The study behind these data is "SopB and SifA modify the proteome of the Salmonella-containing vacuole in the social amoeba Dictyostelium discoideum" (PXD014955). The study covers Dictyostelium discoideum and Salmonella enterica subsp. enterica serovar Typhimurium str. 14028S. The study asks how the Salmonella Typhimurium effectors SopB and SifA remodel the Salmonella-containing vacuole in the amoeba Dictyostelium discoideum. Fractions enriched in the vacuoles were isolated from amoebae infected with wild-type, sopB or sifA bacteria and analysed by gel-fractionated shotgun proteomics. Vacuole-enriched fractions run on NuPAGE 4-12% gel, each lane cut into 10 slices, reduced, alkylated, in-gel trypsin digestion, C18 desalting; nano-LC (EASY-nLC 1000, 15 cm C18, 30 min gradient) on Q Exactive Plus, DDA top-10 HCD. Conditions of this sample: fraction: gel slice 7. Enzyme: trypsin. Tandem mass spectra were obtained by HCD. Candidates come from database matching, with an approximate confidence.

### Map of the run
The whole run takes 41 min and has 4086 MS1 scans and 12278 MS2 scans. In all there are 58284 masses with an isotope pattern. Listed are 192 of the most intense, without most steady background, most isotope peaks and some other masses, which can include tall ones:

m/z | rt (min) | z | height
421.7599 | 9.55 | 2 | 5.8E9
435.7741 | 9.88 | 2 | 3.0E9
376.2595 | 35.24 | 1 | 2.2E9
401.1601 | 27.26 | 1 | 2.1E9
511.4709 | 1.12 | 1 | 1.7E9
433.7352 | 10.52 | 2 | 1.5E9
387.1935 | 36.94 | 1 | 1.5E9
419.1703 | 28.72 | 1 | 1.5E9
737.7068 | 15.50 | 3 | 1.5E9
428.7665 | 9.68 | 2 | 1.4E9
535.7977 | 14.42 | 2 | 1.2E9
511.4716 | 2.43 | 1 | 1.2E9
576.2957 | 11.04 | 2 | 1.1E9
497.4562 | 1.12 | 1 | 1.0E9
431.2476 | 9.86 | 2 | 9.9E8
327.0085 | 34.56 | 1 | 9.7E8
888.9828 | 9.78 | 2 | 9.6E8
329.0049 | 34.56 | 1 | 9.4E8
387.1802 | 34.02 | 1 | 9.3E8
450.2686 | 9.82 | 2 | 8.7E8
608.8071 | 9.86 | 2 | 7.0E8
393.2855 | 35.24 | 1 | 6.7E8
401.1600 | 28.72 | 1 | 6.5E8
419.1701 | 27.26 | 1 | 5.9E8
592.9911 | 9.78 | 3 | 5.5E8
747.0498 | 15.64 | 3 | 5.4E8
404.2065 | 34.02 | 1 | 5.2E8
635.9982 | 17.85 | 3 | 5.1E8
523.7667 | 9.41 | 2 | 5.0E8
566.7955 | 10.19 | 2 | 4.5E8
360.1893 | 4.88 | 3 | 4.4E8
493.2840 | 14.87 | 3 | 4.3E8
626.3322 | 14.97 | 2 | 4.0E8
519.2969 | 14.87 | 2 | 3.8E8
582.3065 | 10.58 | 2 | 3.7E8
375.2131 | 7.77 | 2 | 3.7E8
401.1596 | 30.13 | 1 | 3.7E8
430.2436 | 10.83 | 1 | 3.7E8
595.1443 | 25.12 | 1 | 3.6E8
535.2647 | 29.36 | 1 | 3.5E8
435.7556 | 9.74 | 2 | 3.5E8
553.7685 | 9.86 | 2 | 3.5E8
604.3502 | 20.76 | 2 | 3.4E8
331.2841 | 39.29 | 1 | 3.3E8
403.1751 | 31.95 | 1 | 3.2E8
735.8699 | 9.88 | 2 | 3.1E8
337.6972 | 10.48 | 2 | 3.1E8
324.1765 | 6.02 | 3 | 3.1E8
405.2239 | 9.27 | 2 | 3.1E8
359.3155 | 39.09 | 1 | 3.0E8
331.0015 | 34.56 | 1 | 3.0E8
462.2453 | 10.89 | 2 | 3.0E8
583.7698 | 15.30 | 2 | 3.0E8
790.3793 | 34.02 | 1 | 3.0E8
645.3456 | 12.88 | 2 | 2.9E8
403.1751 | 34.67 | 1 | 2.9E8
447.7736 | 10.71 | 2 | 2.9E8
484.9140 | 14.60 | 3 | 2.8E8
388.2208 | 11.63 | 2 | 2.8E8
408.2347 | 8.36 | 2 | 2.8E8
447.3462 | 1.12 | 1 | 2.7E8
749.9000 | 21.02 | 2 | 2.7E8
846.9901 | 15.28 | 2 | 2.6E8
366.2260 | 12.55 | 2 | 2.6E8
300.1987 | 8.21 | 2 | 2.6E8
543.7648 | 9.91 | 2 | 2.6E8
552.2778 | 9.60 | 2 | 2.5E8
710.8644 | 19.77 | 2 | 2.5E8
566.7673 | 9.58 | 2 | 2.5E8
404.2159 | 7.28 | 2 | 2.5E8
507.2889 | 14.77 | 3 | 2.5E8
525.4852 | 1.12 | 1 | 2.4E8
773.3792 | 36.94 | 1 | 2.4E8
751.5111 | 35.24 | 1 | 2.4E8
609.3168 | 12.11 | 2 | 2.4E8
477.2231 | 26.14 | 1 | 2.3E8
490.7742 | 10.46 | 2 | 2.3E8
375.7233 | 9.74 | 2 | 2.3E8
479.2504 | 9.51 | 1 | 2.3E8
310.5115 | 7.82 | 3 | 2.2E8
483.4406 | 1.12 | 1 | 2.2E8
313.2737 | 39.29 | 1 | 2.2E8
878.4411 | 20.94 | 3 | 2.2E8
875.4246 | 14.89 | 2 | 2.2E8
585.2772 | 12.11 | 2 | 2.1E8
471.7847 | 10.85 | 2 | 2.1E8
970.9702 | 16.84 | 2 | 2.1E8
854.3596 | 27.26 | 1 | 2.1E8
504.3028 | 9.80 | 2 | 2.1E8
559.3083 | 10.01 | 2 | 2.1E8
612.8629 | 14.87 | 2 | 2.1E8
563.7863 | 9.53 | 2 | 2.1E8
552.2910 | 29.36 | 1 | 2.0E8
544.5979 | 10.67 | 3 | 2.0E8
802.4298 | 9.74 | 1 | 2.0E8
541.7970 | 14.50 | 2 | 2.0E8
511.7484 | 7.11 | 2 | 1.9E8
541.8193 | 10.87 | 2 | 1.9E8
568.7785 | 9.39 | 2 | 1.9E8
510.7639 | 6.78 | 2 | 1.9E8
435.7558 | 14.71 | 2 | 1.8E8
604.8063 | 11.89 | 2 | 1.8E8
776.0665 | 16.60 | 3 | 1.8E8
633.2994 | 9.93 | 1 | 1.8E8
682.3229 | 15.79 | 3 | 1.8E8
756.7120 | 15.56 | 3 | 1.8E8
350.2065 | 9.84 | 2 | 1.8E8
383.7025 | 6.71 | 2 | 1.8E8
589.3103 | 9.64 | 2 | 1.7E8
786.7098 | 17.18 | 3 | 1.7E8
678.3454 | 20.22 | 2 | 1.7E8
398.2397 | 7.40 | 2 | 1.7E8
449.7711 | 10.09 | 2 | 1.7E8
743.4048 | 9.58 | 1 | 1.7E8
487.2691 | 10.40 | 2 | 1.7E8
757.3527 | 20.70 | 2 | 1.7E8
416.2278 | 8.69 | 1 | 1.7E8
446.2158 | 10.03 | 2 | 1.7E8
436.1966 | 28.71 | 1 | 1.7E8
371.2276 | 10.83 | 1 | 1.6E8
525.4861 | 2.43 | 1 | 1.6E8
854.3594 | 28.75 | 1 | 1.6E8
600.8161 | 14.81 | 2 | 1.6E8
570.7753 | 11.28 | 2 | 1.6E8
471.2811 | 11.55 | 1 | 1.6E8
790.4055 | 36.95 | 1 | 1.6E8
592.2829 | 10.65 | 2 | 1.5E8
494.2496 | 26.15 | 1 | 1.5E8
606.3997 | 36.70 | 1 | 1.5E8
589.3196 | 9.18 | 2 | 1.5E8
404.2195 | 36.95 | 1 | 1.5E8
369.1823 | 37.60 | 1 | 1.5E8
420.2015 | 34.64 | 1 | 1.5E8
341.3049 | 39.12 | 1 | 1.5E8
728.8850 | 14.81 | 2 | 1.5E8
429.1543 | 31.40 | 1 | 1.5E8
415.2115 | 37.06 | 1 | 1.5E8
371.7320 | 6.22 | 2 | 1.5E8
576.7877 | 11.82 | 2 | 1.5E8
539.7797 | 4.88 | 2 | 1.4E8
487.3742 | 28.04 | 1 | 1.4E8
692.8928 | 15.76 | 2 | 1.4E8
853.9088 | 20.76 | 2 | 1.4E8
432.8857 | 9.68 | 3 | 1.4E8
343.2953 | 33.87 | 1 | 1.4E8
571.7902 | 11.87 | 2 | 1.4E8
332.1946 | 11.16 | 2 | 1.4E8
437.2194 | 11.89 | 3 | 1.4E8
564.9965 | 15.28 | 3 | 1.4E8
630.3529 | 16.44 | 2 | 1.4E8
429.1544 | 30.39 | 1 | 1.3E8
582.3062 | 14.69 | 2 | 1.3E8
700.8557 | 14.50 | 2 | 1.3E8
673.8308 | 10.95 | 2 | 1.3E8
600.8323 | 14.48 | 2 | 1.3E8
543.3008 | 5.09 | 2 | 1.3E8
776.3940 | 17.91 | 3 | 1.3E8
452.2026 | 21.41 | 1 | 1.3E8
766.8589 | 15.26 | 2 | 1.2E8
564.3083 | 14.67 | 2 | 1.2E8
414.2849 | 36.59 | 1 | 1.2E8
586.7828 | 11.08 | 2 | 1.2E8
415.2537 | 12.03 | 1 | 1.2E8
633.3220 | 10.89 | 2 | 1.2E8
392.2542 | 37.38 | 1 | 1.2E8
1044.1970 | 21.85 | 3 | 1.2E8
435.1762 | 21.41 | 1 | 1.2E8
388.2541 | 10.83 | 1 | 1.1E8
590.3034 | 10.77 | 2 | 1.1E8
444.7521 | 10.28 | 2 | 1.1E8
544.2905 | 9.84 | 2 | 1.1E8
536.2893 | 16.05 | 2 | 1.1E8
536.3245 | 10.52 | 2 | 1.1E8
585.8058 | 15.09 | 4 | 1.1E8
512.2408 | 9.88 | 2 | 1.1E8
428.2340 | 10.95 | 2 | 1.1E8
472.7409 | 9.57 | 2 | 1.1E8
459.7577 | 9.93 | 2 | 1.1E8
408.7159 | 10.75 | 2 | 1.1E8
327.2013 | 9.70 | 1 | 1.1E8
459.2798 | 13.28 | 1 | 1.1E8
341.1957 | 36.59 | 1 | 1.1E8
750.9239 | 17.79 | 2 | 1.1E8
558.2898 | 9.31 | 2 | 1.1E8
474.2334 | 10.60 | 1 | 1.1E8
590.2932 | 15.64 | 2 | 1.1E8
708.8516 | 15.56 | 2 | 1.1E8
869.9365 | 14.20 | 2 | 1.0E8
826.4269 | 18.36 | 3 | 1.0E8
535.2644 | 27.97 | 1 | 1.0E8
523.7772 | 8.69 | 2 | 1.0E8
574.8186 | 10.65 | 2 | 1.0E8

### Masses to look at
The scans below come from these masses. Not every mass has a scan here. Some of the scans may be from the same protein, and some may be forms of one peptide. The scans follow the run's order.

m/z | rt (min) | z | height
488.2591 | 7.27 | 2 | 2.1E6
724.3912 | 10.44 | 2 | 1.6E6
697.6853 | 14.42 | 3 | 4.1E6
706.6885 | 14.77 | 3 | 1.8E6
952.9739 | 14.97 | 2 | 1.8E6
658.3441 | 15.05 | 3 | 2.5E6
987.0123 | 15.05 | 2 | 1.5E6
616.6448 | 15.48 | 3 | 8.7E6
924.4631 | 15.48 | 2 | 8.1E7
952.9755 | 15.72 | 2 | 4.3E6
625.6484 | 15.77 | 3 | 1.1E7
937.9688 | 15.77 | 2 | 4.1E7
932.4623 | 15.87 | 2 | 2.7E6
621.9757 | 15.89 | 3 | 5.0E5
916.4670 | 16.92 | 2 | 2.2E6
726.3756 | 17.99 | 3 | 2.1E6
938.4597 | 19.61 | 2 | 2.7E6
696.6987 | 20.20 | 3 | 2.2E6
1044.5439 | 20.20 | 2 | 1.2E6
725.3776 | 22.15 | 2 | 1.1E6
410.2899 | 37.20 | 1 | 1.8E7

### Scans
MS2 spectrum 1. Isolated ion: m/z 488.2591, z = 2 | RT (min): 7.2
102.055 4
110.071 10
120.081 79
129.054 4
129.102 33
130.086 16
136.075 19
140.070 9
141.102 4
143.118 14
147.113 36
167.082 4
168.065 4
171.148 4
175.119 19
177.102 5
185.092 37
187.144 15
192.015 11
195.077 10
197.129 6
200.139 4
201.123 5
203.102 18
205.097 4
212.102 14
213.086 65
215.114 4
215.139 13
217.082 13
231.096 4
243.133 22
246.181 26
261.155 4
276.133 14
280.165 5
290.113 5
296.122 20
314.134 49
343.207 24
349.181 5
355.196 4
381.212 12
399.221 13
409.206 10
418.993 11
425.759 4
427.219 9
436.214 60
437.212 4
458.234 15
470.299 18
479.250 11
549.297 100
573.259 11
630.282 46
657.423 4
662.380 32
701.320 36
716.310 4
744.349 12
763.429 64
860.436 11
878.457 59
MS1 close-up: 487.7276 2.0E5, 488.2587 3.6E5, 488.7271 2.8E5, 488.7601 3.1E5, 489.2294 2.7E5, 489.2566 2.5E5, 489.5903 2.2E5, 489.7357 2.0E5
Peptide call: PDTIISSSR 99%
What each peak is: 549.297 -> y5 | 213.086 -> b2 | 763.429 -> y7 | 436.214 -> y4 | 878.457 -> y8 | 314.134 -> b3 | 185.092 -> a2 | 662.380 -> y6 | 296.122 -> b3-18 | 175.119 -> y1 | 187.144 -> int. TI-28 | 215.139 -> int. TI | 399.221 -> a4 | 217.082 -> int. DT | 479.250 -> p-18^2 | 409.206 -> b4-18 | 195.077 -> b2-18 | 427.219 -> b4 | 197.129 -> int. TI-18 | 201.123 -> int. IS | 349.181 -> y3

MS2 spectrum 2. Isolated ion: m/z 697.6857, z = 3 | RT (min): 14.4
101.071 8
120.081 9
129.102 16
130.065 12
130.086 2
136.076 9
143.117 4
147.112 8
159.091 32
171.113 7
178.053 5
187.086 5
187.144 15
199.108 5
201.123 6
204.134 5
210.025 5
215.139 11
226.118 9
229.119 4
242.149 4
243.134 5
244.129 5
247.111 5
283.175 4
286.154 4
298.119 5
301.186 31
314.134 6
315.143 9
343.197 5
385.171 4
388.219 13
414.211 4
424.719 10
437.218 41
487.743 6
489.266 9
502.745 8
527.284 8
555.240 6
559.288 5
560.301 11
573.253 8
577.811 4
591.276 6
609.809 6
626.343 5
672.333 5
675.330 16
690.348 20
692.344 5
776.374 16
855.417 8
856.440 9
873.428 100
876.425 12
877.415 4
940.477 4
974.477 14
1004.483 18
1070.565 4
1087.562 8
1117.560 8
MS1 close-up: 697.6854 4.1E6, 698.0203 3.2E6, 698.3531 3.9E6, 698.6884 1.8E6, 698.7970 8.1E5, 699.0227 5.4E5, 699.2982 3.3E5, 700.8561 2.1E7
Peptide call: DKTVM[+15.9949]VWQLTPTDATSPGK 99%
What each peak is: 873.428 -> y9 | 437.218 -> y9^2 | 159.091 -> W immonium | 301.186 -> y3 | 690.348 -> b6 | 1004.483 -> b8 | 675.330 -> y7 | 776.374 -> y8 | 129.102 -> y1-18 | 187.144 -> int. LT-28 | 974.477 -> y10 | 388.219 -> y4 | 876.425 -> b7 | 215.139 -> int. LT | 560.301 -> y6 | 315.143 -> int. WQ | 489.266 -> y5 | 226.118 -> b2-18 | 855.417 -> y9-18 | 1087.562 -> y11 | 147.112 -> y1 | 573.253 -> int. PTDATS | 502.745 -> b8^2 | 1117.560 -> b9 | 101.071 -> Q immonium | 527.284 -> b5-64 | 171.113 -> int. TP-28 | 201.123 -> int. TV | 314.134 -> int. PTD | 591.276 -> b5 | 609.809 -> b10^2 | 487.743 -> y10^2 | 199.108 -> int. TP | 244.129 -> b2 | 247.111 -> int. VM[+15.9949] | 343.197 -> int. QLT | 559.288 -> b9^2 | 672.333 -> b6-18 | 204.134 -> y2 | 692.344 -> y13-18^2 | 385.171 -> int. PTDA | 286.154 -> int. VW | 242.149 -> int. QL | 414.211 -> int. VWQ | 283.175 -> y3-18 | 130.086 -> y1-17

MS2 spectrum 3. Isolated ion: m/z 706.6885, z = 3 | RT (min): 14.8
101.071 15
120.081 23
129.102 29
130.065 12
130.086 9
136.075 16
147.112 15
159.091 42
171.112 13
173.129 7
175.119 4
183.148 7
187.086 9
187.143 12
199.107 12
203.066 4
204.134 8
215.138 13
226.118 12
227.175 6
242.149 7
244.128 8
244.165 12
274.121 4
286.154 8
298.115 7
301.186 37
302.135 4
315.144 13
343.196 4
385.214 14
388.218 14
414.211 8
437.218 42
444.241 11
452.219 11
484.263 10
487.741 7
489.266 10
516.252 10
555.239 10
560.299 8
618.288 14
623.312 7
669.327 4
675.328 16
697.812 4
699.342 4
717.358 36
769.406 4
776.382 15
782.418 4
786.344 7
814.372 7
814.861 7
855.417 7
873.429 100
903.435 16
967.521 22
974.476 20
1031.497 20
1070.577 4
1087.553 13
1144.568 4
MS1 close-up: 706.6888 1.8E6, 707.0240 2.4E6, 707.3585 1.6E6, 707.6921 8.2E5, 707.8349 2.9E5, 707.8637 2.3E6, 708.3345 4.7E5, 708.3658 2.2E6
Peptide call: none found

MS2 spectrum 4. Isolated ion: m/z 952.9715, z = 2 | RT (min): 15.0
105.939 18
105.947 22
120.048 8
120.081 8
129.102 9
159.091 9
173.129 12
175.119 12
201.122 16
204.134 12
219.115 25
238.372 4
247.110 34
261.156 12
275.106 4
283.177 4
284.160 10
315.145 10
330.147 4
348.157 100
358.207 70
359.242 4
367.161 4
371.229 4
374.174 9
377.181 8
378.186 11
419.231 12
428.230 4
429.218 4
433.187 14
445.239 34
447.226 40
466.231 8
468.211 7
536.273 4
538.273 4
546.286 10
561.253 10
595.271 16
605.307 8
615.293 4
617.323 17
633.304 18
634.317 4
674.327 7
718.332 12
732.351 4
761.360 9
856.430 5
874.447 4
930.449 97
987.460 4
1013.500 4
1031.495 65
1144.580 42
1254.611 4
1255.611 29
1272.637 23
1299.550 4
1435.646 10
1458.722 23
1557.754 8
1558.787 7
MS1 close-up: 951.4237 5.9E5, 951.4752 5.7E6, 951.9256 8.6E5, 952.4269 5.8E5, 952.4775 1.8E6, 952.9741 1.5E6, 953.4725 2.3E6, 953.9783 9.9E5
Peptide call: not identified

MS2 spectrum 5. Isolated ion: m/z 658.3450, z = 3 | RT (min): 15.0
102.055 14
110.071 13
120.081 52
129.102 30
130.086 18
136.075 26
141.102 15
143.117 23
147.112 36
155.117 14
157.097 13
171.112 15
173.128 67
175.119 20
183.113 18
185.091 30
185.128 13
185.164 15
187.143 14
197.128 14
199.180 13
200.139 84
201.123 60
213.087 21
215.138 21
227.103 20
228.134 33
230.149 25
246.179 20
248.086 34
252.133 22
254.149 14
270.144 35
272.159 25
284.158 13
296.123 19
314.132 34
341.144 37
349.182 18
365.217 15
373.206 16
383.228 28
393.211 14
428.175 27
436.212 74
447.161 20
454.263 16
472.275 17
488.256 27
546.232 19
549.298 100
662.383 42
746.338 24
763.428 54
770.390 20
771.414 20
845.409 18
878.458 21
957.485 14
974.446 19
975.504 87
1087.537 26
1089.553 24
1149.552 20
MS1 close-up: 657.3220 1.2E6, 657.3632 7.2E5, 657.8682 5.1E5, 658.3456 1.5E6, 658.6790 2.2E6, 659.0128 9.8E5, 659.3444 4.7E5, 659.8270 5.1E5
Compared with scan 1, the neutral mass is about 997.51 Da heavier. Shared peaks include that scan's y1, y3, y4, y5, y6, y7 and y8.
Peptide call: VTSIAVSPENPDTIISSSR 99%
What each peak is: 549.298 -> y5 | 975.504 -> y9 | 436.212 -> y4 | 173.128 -> a2 | 201.123 -> b2 | 763.428 -> y7 | 662.383 -> y6 | 341.144 -> int. PEN | 270.144 -> b3-18 | 314.132 -> int. SPE | 185.091 -> int. SP | 383.228 -> b4-18 | 428.175 -> int. SPEN | 488.256 -> y9^2 | 272.159 -> int. SIA | 1089.553 -> y10 | 143.117 -> int. AV-28 | 213.087 -> int. PD | 215.138 -> int. TI | 878.458 -> y8 | 227.103 -> int. PE | 175.119 -> y1 | 296.123 -> int. SPE-18 | 349.182 -> y3 | 183.113 -> b2-18 | 472.275 -> b5 | 373.206 -> y7-18^2 | 454.263 -> b5-18 | 171.112 -> int. AV | 102.055 -> E immonium | 197.128 -> int. TI-18 | 957.485 -> y9-18 | 187.143 -> int. TI-28 | 254.149 -> int. SIA-18 | 157.097 -> int. SP-28 | 185.128 -> int. IA | 284.158 -> int. VSP

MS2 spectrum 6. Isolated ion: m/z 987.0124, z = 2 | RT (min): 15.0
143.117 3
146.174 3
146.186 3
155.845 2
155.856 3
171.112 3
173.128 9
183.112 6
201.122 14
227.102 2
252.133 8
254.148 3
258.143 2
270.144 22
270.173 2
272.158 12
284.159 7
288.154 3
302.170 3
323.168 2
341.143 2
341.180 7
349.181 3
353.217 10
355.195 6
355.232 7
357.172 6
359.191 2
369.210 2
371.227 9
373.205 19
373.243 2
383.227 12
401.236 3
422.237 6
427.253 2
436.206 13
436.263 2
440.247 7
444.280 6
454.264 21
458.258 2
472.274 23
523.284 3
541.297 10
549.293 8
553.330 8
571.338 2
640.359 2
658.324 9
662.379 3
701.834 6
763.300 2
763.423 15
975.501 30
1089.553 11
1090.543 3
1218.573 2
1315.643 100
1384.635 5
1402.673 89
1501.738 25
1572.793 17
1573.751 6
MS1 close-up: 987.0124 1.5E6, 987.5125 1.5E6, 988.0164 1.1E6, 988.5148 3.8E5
The same neutral mass as scan 5, at another charge and at about the same time. The peaks in common include that scan's b5, y3, y4, y5, y6, y7, y9 and y10.
Peptide call: VTSIAVSPENPDTIISSSR 99%
What each peak is: 1315.643 -> y12 | 1402.673 -> y13 | 975.501 -> y9 | 1501.738 -> y14 | 472.274 -> b5 | 270.144 -> b3-18 | 454.264 -> b5-18 | 373.205 -> int. TSIA | 1572.793 -> y15 | 763.423 -> y7 | 201.122 -> b2 | 436.206 -> y4 | 383.227 -> b4-18 | 272.158 -> int. SIA | 1089.553 -> y10 | 658.324 -> y12^2 | 371.227 -> int. SIAV | 173.128 -> a2 | 549.293 -> y5 | 553.330 -> b6-18 | 284.159 -> int. VSP | 701.834 -> y13^2 | 355.195 -> int. AVSP | 444.280 -> a5 | 183.112 -> b2-18 | 662.379 -> y6 | 349.181 -> y3 | 171.112 -> int. AV | 254.148 -> int. SIA-18 | 143.117 -> int. AV-28 | 401.236 -> b4 | 288.154 -> b3 | 302.170 -> int. TSI | 258.143 -> int. AVS | 1218.573 -> y11 | 227.102 -> int. PE | 373.243 -> a4 | 640.359 -> b7-18 | 571.338 -> b6 | 341.143 -> int. PEN

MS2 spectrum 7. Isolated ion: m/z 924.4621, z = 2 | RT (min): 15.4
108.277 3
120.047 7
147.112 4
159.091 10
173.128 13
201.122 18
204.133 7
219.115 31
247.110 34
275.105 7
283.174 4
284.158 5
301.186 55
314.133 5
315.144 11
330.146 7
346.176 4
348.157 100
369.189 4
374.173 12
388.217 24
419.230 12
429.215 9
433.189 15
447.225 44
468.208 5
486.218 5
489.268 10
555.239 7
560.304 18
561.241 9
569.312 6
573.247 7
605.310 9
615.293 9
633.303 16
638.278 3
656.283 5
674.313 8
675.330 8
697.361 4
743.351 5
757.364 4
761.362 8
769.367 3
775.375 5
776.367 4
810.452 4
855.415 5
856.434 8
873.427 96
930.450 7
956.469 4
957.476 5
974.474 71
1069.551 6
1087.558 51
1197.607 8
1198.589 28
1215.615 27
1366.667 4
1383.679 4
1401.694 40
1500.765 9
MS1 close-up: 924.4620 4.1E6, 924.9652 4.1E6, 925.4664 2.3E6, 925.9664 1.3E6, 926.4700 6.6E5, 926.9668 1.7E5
Relative to scan 2, this peptide measures about 243.13 Da lighter. The peaks in common include that scan's y4, y5, y6, y7, y8, y9, y10 and y11. Moved by the same mass: that scan's b5 to 348.157 (b3 here), b6 to 447.225 (b4 here), b7 to 633.303 (b5 here), b8 to 761.362 (b6 here).
Peptide call: TVM[+15.9949]VWQLTPTDATSPGK 99%
What each peak is: 348.157 -> b3 | 873.427 -> y9 | 974.474 -> y10 | 301.186 -> y3 | 1087.558 -> y11 | 447.225 -> b4 | 1401.694 -> y13 | 247.110 -> int. VM[+15.9949] | 219.115 -> int. VM[+15.9949]-28 | 1198.589 -> y12-17 | 1215.615 -> y12 | 388.217 -> y4 | 560.304 -> y6 | 201.122 -> b2 | 633.303 -> b5 | 433.189 -> int. M[+15.9949]VW | 173.128 -> a2 | 419.230 -> a4 | 315.144 -> int. WQ | 489.268 -> y5 | 159.091 -> W immonium | 605.310 -> a5 | 1500.765 -> y14 | 429.215 -> b4-18 | 615.293 -> b5-18 | 761.362 -> b6 | 675.330 -> y7 | 1197.607 -> y12-18 | 856.434 -> b7-18 | 573.247 -> int. PTDATS | 330.146 -> b3-18 | 204.133 -> y2 | 1069.551 -> y11-18 | 486.218 -> int. PTDAT | 855.415 -> y9-18 | 284.158 -> y3-17 | 957.476 -> b8-18 | 314.133 -> int. PTD | 743.351 -> b6-18 | 956.469 -> y10-18 | 1383.679 -> y13-18 | 147.112 -> y1 | 346.176 -> int. VM[+15.9949]V | 776.367 -> y8 | 697.361 -> b6-64 | 810.452 -> b7-64 | 283.174 -> y3-18

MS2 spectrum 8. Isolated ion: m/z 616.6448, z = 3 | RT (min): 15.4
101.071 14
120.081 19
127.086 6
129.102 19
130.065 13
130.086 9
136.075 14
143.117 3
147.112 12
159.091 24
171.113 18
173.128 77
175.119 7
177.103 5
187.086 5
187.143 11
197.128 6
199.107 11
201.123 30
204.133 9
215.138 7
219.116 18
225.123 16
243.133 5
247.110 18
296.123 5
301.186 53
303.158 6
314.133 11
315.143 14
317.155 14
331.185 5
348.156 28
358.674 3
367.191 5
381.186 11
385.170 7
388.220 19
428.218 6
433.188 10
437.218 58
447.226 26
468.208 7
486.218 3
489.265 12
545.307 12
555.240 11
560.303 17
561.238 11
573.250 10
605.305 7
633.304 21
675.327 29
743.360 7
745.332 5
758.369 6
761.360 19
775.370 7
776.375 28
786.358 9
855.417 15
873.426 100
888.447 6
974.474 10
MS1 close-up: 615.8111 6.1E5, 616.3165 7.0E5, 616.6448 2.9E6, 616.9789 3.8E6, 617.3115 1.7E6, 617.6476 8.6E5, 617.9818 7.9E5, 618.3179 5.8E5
Same neutral mass as scan 7, in a different charge state and at about the same time. The peaks in common include that scan's y3, y4, y5, y6, y7, y8, y9 and y10.
Peptide call: TVM[+15.9949]VWQLTPTDATSPGK 99%
What each peak is: 873.426 -> y9 | 173.128 -> a2 | 437.218 -> y9^2 | 301.186 -> y3 | 201.123 -> b2 | 675.327 -> y7 | 776.375 -> y8 | 348.156 -> b3 | 447.226 -> b4 | 159.091 -> W immonium | 633.304 -> b5 | 129.102 -> y1-18 | 761.360 -> b6 | 388.220 -> y4 | 219.116 -> int. VM[+15.9949]-28 | 171.113 -> int. TP-28 | 247.110 -> int. VM[+15.9949] | 560.303 -> y6 | 855.417 -> y9-18 | 315.143 -> int. WQ | 101.071 -> Q immonium | 489.265 -> y5 | 147.112 -> y1 | 314.133 -> int. PTD | 199.107 -> int. TP | 187.143 -> int. LT-28 | 573.250 -> int. PTDATS | 433.188 -> int. M[+15.9949]VW | 974.474 -> y10 | 130.086 -> y1-17 | 204.133 -> y2 | 385.170 -> int. PTDA | 605.305 -> a5 | 215.138 -> int. LT | 758.369 -> y8-18 | 197.128 -> int. LT-18 | 296.123 -> int. PTD-18 | 486.218 -> int. PTDAT

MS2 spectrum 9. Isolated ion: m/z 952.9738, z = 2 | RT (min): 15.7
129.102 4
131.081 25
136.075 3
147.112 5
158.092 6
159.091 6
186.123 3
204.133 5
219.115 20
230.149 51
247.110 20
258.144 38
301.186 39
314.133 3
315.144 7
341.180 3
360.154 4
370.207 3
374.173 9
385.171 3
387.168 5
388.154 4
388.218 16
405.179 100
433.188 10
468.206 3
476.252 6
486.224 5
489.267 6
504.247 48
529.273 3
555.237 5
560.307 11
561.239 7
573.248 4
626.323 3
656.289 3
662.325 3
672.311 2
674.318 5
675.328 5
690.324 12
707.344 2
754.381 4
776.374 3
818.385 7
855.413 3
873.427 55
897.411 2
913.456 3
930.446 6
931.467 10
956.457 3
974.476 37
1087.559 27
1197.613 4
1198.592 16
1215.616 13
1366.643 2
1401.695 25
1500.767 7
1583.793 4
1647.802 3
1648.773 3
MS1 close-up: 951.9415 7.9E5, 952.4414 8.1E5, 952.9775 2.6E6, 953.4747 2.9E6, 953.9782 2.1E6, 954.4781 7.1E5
Relative to scan 8, this peptide measures about 57.02 Da heavier. The peaks in common include that scan's y3, y4, y5, y6, y7, y8, y9 and y10. Moved by the same mass: scan 8's b2 to 258.144, b3 to 405.179, b4 to 504.247, b5 to 690.324, b6 to 818.385.
Peptide call: [+57.0215]-TVM[+15.9949]VWQLTPTDATSPGK 70%
What each peak is: 405.179 -> b3 | 873.427 -> y9 | 230.149 -> a2 | 504.247 -> b4 | 301.186 -> y3 | 258.144 -> b2 | 974.476 -> y10 | 1087.559 -> y11 | 1401.695 -> y13 | 131.081 -> a1 | 219.115 -> int. VM[+15.9949]-28 | 247.110 -> int. VM[+15.9949] | 388.218 -> y4 | 1198.592 -> y12-17 | 1215.616 -> y12 | 690.324 -> b5 | 560.307 -> y6 | 433.188 -> int. M[+15.9949]VW | 931.467 -> b7 | 1500.767 -> y14 | 818.385 -> b6 | 315.144 -> int. WQ | 159.091 -> W immonium | 489.267 -> y5 | 476.252 -> a4 | 204.133 -> y2 | 387.168 -> b3-18 | 147.112 -> y1 | 675.328 -> y7 | 1197.613 -> y12-18 | 129.102 -> y1-18 | 754.381 -> b6-64 | 573.248 -> int. PTDATS | 1583.793 -> y15-64 | 1647.802 -> y15 | 626.323 -> b5-64 | 855.413 -> y9-18 | 186.123 -> y2-18 | 956.457 -> y10-18 | 385.171 -> int. PTDA | 341.180 -> b3-64 | 529.273 -> int. WQLT | 370.207 -> y4-18 | 314.133 -> int. PTD | 776.374 -> y8 | 913.456 -> b7-18 | 672.311 -> b5-18

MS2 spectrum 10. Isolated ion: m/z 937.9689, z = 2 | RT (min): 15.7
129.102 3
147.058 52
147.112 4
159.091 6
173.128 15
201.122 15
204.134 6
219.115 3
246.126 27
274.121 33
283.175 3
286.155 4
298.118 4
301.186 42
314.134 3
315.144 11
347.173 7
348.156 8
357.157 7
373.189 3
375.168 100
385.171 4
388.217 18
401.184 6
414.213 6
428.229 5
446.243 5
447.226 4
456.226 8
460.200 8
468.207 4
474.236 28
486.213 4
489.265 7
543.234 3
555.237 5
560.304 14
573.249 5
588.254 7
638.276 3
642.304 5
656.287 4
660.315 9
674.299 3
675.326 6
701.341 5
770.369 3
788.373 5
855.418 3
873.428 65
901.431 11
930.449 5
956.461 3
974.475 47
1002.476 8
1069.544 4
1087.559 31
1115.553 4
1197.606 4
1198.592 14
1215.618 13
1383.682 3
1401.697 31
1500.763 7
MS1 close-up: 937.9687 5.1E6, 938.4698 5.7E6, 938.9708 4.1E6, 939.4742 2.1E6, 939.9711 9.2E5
Peptide call: no confident match

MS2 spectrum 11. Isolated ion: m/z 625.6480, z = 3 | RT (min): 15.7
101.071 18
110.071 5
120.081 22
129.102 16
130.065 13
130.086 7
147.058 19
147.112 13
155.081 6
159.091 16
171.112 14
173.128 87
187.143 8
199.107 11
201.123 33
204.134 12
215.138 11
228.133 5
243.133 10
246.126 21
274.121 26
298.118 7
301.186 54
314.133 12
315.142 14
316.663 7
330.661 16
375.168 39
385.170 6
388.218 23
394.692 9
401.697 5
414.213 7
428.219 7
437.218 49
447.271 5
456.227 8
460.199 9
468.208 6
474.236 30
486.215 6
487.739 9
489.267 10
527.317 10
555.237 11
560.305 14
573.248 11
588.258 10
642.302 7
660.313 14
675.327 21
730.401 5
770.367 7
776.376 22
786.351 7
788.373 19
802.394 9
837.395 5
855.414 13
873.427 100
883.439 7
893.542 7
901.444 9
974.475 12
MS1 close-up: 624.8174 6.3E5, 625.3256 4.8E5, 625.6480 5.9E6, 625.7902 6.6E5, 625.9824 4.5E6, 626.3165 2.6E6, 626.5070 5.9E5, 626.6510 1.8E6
Peptide call: [+43.0058]-TVMVWQLTPTDATSPGK 30%
What each peak is: 873.427 -> y9 | 301.186 -> y3 | 437.218 -> y9^2 | 375.168 -> b3 | 474.236 -> b4 | 388.218 -> y4 | 776.376 -> y8 | 675.327 -> y7 | 788.373 -> b6 | 101.071 -> Q immonium | 159.091 -> W immonium | 129.102 -> y1-18 | 560.305 -> y6 | 660.313 -> b5 | 315.142 -> int. WQ | 171.112 -> int. TP-28 | 147.112 -> y1 | 855.414 -> y9-18 | 974.475 -> y10 | 204.134 -> y2 | 314.133 -> int. PTD | 215.138 -> int. LT | 199.107 -> int. TP | 573.248 -> int. PTDATS | 489.267 -> y5 | 487.739 -> y10^2 | 456.227 -> b4-18 | 187.143 -> int. LT-28 | 642.302 -> b5-18 | 770.367 -> b6-18 | 883.439 -> b7-18 | 130.086 -> y1-17 | 414.213 -> int. VWQ | 385.170 -> int. PTDA | 486.215 -> int. PTDAT | 155.081 -> int. PG

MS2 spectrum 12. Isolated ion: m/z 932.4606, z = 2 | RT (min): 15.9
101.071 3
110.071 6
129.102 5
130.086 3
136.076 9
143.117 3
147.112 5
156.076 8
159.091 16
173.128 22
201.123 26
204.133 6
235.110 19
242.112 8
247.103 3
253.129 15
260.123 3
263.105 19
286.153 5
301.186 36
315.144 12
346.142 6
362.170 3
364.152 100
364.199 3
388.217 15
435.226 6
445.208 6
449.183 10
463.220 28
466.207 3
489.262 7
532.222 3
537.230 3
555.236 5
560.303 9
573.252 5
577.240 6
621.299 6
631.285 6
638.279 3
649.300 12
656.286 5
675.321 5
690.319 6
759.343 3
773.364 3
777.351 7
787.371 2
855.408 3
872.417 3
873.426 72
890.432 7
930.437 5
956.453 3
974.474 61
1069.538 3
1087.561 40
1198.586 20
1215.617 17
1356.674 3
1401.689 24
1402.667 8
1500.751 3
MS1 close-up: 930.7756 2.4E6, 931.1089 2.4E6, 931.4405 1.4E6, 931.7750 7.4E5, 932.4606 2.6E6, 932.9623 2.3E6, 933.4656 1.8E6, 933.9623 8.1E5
Relative to scan 8, the neutral mass is about 15.99 Da heavier. The peaks in common include scan 8's y2, y3, y4, y5, y6, y7, y9 and y10. Moved by the same mass: that scan's b3 to 364.152, b4 to 463.220, b5 to 649.300, b6 to 777.351.
Peptide call: TVM[+31.9898]VWQLTPTDATSPGK 90%
What each peak is: 364.152 -> b3 | 873.426 -> y9 | 974.474 -> y10 | 1087.561 -> y11 | 301.186 -> y3 | 463.220 -> b4 | 201.123 -> b2 | 1401.689 -> y13 | 173.128 -> a2 | 1198.586 -> y12-17 | 235.110 -> int. VM[+31.9898]-28 | 263.105 -> int. VM[+31.9898] | 1215.617 -> y12 | 159.091 -> W immonium | 388.217 -> y4 | 649.300 -> b5 | 315.144 -> int. WQ | 449.183 -> int. M[+31.9898]VW | 560.303 -> y6 | 242.112 -> int. SPG | 489.262 -> y5 | 777.351 -> b6 | 890.432 -> b7 | 346.142 -> b3-18 | 435.226 -> a4 | 577.240 -> int. M[+31.9898]VWQ | 621.299 -> a5 | 445.208 -> b4-18 | 631.285 -> b5-18 | 204.133 -> y2 | 675.321 -> y7 | 573.252 -> int. PTDATS | 286.153 -> int. VW | 129.102 -> y1-18 | 147.112 -> y1 | 956.453 -> y10-18 | 759.343 -> b6-18 | 872.417 -> b7-18 | 260.123 -> int. ATS | 130.086 -> y1-17 | 1069.538 -> y11-18 | 855.408 -> y9-18 | 362.170 -> int. VM[+31.9898]V | 1500.751 -> y14 | 101.071 -> Q immonium

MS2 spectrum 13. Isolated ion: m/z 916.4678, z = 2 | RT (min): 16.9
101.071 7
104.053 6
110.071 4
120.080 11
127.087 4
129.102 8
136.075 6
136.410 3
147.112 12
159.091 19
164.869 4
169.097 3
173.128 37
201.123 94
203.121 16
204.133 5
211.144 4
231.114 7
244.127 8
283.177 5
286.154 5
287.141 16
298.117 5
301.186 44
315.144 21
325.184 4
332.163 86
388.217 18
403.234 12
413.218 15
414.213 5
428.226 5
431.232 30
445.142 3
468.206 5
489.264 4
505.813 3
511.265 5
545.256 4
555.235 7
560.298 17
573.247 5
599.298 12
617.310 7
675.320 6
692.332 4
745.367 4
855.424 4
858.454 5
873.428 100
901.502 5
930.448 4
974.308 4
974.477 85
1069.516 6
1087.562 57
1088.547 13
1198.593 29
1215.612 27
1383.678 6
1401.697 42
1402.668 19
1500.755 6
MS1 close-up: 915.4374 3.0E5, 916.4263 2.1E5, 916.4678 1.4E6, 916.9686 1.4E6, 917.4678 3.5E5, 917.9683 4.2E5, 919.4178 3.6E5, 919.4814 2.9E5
Against scan 7, the neutral mass is about 15.99 Da lighter. Recurring here: scan 7's y5, y6, y9, y10, y11, y12, y13 and y14. Moved by the same mass: that scan's b3 to 332.163, b4 to 431.232, b5 to 617.310, b6 to 745.367.
Peptide call: TVMVWQLTPTDATSPGK 99%
What each peak is: 873.428 -> y9 | 201.123 -> b2 | 332.163 -> b3 | 974.477 -> y10 | 1087.562 -> y11 | 301.186 -> y3 | 1401.697 -> y13 | 173.128 -> a2 | 431.232 -> b4 | 1198.593 -> y12-17 | 1215.612 -> y12 | 315.144 -> int. WQ | 159.091 -> W immonium | 388.217 -> y4 | 560.298 -> y6 | 203.121 -> int. VM-28 | 413.218 -> b4-18 | 403.234 -> a4 | 147.112 -> y1 | 599.298 -> b5-18 | 129.102 -> y1-18 | 101.071 -> Q immonium | 231.114 -> int. VM | 617.310 -> b5 | 1500.755 -> y14 | 1383.678 -> y13-18 | 104.053 -> M immonium | 204.133 -> y2 | 286.154 -> int. VW | 858.454 -> b7 | 414.213 -> int. VWQ | 283.177 -> y3-18 | 428.226 -> int. WQL | 573.247 -> int. PTDATS | 489.264 -> y5 | 745.367 -> b6 | 855.424 -> y9-18

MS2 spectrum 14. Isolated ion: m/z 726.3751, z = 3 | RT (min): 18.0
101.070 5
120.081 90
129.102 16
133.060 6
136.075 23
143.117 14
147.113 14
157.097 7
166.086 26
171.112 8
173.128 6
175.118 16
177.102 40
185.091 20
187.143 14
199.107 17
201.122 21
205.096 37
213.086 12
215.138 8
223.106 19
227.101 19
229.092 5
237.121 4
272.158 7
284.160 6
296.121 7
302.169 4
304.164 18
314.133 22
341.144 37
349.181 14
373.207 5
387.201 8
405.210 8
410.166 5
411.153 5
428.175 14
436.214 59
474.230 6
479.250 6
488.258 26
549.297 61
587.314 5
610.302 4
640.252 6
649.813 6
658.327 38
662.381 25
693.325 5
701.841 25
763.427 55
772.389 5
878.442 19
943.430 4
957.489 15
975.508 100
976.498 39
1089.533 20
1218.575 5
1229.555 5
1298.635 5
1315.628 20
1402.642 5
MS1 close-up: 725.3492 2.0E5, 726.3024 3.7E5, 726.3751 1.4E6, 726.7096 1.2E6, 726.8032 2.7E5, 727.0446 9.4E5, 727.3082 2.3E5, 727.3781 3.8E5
Relative to scan 5, this peptide measures about 204.09 Da heavier. The peaks in common include scan 5's y1, y3, y4, y5, y6, y7, y9 and y9^2. Moved by the same mass: that scan's b2 to 405.210 (b4 here).
Peptide call: GFVTSIAVSPENPDTIISSSR 99%
What each peak is: 975.508 -> y9 | 120.081 -> F immonium | 549.297 -> y5 | 436.214 -> y4 | 763.427 -> y7 | 177.102 -> a2 | 658.327 -> y12^2 | 341.144 -> int. PEN | 205.096 -> b2 | 488.258 -> y9^2 | 701.841 -> y13^2 | 662.381 -> y6 | 314.133 -> int. SPE | 201.122 -> int. VT | 1315.628 -> y12 | 185.091 -> int. SP | 227.101 -> int. PE | 304.164 -> b3 | 199.107 -> int. PE-28 | 175.118 -> y1 | 957.489 -> y9-18 | 428.175 -> int. SPEN | 349.181 -> y3 | 187.143 -> int. TI-28 | 143.117 -> int. AV-28 | 213.086 -> int. PD | 171.112 -> int. AV | 215.138 -> int. TI | 405.210 -> b4 | 387.201 -> b4-18 | 157.097 -> int. SP-28 | 296.121 -> int. SPE-18 | 272.158 -> int. SIA | 474.230 -> b5-18 | 173.128 -> int. VT-28 | 649.813 -> y12-17^2 | 479.250 -> y9-18^2 | 284.160 -> int. VSP | 587.314 -> b6-18 | 693.325 -> y13-17^2 | 373.207 -> y7-18^2 | 302.169 -> int. TSI

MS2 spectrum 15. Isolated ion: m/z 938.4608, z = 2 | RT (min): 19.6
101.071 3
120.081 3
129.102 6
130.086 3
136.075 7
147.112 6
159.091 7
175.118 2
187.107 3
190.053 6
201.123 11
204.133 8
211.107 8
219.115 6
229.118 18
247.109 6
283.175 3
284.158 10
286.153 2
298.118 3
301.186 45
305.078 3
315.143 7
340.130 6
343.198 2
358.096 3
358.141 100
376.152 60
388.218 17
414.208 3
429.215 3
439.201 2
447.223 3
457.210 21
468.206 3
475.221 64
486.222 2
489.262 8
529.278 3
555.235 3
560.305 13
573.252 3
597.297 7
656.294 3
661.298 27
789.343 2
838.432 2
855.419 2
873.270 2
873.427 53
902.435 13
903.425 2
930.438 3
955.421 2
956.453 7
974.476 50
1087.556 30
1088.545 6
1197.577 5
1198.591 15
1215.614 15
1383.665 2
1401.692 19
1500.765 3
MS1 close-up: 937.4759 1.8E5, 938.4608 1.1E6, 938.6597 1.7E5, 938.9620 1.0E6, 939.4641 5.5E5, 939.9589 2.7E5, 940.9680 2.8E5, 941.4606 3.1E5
Relative to scan 8, this peptide measures about 27.99 Da heavier. Shared peaks include scan 8's y1, y2, y3, y4, y5, y6, y9 and y10. Moved by the same mass: scan 8's b2 to 229.118, b3 to 376.152, b4 to 475.221, b5 to 661.298.
Peptide call: [+27.9949]-TVM[+15.9949]VWQLTPTDATSPGK 80%; else T[+27.9949]VM[+15.9949]VWQLTPTDATSPGK 5%
These differ only in where the modification sits.
What each peak is, taking the likeliest candidate: 358.141 -> b3-18 | 475.221 -> b4 | 376.152 -> b3 | 873.427 -> y9 | 974.476 -> y10 | 301.186 -> y3 | 1087.556 -> y11 | 661.298 -> b5 | 457.210 -> b4-18 | 1401.692 -> y13 | 229.118 -> b2 | 388.218 -> y4 | 1198.591 -> y12-17 | 1215.614 -> y12 | 902.435 -> b7 | 560.305 -> y6 | 201.123 -> a2 | 284.158 -> y3-17 | 211.107 -> b2-18 | 204.133 -> y2 | 489.262 -> y5 | 956.453 -> y10-18 | 159.091 -> W immonium | 315.143 -> int. WQ | 597.297 -> b5-64 | 147.112 -> y1 | 219.115 -> int. VM[+15.9949]-28 | 247.109 -> int. VM[+15.9949] | 129.102 -> y1-18 | 187.107 -> y2-17 | 447.223 -> a4 | 573.252 -> int. PTDATS | 1500.765 -> y14 | 283.175 -> y3-18 | 101.071 -> Q immonium | 130.086 -> y1-17 | 529.278 -> int. WQLT | 286.153 -> int. VW | 343.198 -> int. QLT | 855.419 -> y9-18

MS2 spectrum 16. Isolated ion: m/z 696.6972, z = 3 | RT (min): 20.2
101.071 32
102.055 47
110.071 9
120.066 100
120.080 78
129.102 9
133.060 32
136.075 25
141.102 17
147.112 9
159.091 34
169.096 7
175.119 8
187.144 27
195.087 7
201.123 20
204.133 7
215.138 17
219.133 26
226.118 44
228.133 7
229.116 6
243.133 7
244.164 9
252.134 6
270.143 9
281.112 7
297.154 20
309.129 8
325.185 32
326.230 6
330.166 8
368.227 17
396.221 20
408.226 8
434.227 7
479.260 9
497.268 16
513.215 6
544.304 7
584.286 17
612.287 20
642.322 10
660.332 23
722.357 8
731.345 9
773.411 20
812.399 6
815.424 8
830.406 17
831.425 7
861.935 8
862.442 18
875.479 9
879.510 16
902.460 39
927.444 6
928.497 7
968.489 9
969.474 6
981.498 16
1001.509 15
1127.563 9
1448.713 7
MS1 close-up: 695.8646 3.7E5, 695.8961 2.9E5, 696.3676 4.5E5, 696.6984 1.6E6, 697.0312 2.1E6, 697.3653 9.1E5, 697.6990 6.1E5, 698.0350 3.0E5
Peptide call: APQVTYLEVGSLVGHNGFVT 99%
What each peak is: 120.066 -> y1 | 120.080 -> F immonium | 102.055 -> y1-18 | 226.118 -> int. PQ | 902.460 -> b8 | 325.185 -> int. PQV | 101.071 -> Q immonium | 219.133 -> y2 | 136.075 -> Y immonium | 660.332 -> b6 | 297.154 -> b3 | 201.123 -> y2-18 | 396.221 -> b4 | 773.411 -> b7 | 141.102 -> a2 | 830.406 -> y8 | 368.227 -> a4 | 215.138 -> int. LE-28 | 497.268 -> b5 | 1001.509 -> b9 | 642.322 -> b6-18 | 731.345 -> y7 | 1127.563 -> b11-18 | 479.260 -> b5-18 | 110.071 -> H immonium | 861.935 -> b17^2 | 309.129 -> int. GHN | 228.133 -> int. QV | 243.133 -> int. LE | 169.096 -> b2 | 195.087 -> int. GH | 229.116 -> int. EV | 812.399 -> y8-18

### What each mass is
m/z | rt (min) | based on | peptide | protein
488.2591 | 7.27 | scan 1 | PDTIISSSR | gpbB
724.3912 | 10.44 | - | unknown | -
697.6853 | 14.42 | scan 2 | DKTVM[+15.9949]VWQLTPTDATSPGK | gpbB
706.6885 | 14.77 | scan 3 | unknown | -
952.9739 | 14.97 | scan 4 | unknown | -
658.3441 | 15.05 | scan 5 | VTSIAVSPENPDTIISSSR | gpbB
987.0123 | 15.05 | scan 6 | VTSIAVSPENPDTIISSSR | gpbB
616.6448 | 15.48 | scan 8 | TVM[+15.9949]VWQLTPTDATSPGK | gpbB
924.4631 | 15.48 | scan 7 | TVM[+15.9949]VWQLTPTDATSPGK | gpbB
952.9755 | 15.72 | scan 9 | [+57.0215]-TVM[+15.9949]VWQLTPTDATSPGK (uncertain) | gpbB, if the peptide is right
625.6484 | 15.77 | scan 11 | [+43.0058]-TVMVWQLTPTDATSPGK (only a guess) | gpbB, if the peptide is right
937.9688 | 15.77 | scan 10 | unknown | -
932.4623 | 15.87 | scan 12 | TVM[+31.9898]VWQLTPTDATSPGK | gpbB
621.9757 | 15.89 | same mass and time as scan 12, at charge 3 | TVM[+31.9898]VWQLTPTDATSPGK | gpbB
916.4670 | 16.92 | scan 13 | TVMVWQLTPTDATSPGK | gpbB
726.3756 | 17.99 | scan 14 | GFVTSIAVSPENPDTIISSSR | gpbB
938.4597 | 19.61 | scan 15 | [+27.9949]-TVM[+15.9949]VWQLTPTDATSPGK (site uncertain) | gpbB
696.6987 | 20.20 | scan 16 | APQVTYLEVGSLVGHNGFVT | gpbB
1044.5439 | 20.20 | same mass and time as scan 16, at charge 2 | APQVTYLEVGSLVGHNGFVT | gpbB
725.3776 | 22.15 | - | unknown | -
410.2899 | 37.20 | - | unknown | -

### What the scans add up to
- Scans 1, 2, 5, 6, 7, 8, 12, 13, 14, 15 and 16: 6 peptides of Small ribosomal subunit protein RACK1 (gpbB, P46800). These scans cover residues 6-61 of its 329 residues. Scans 9 and 11 may belong here too.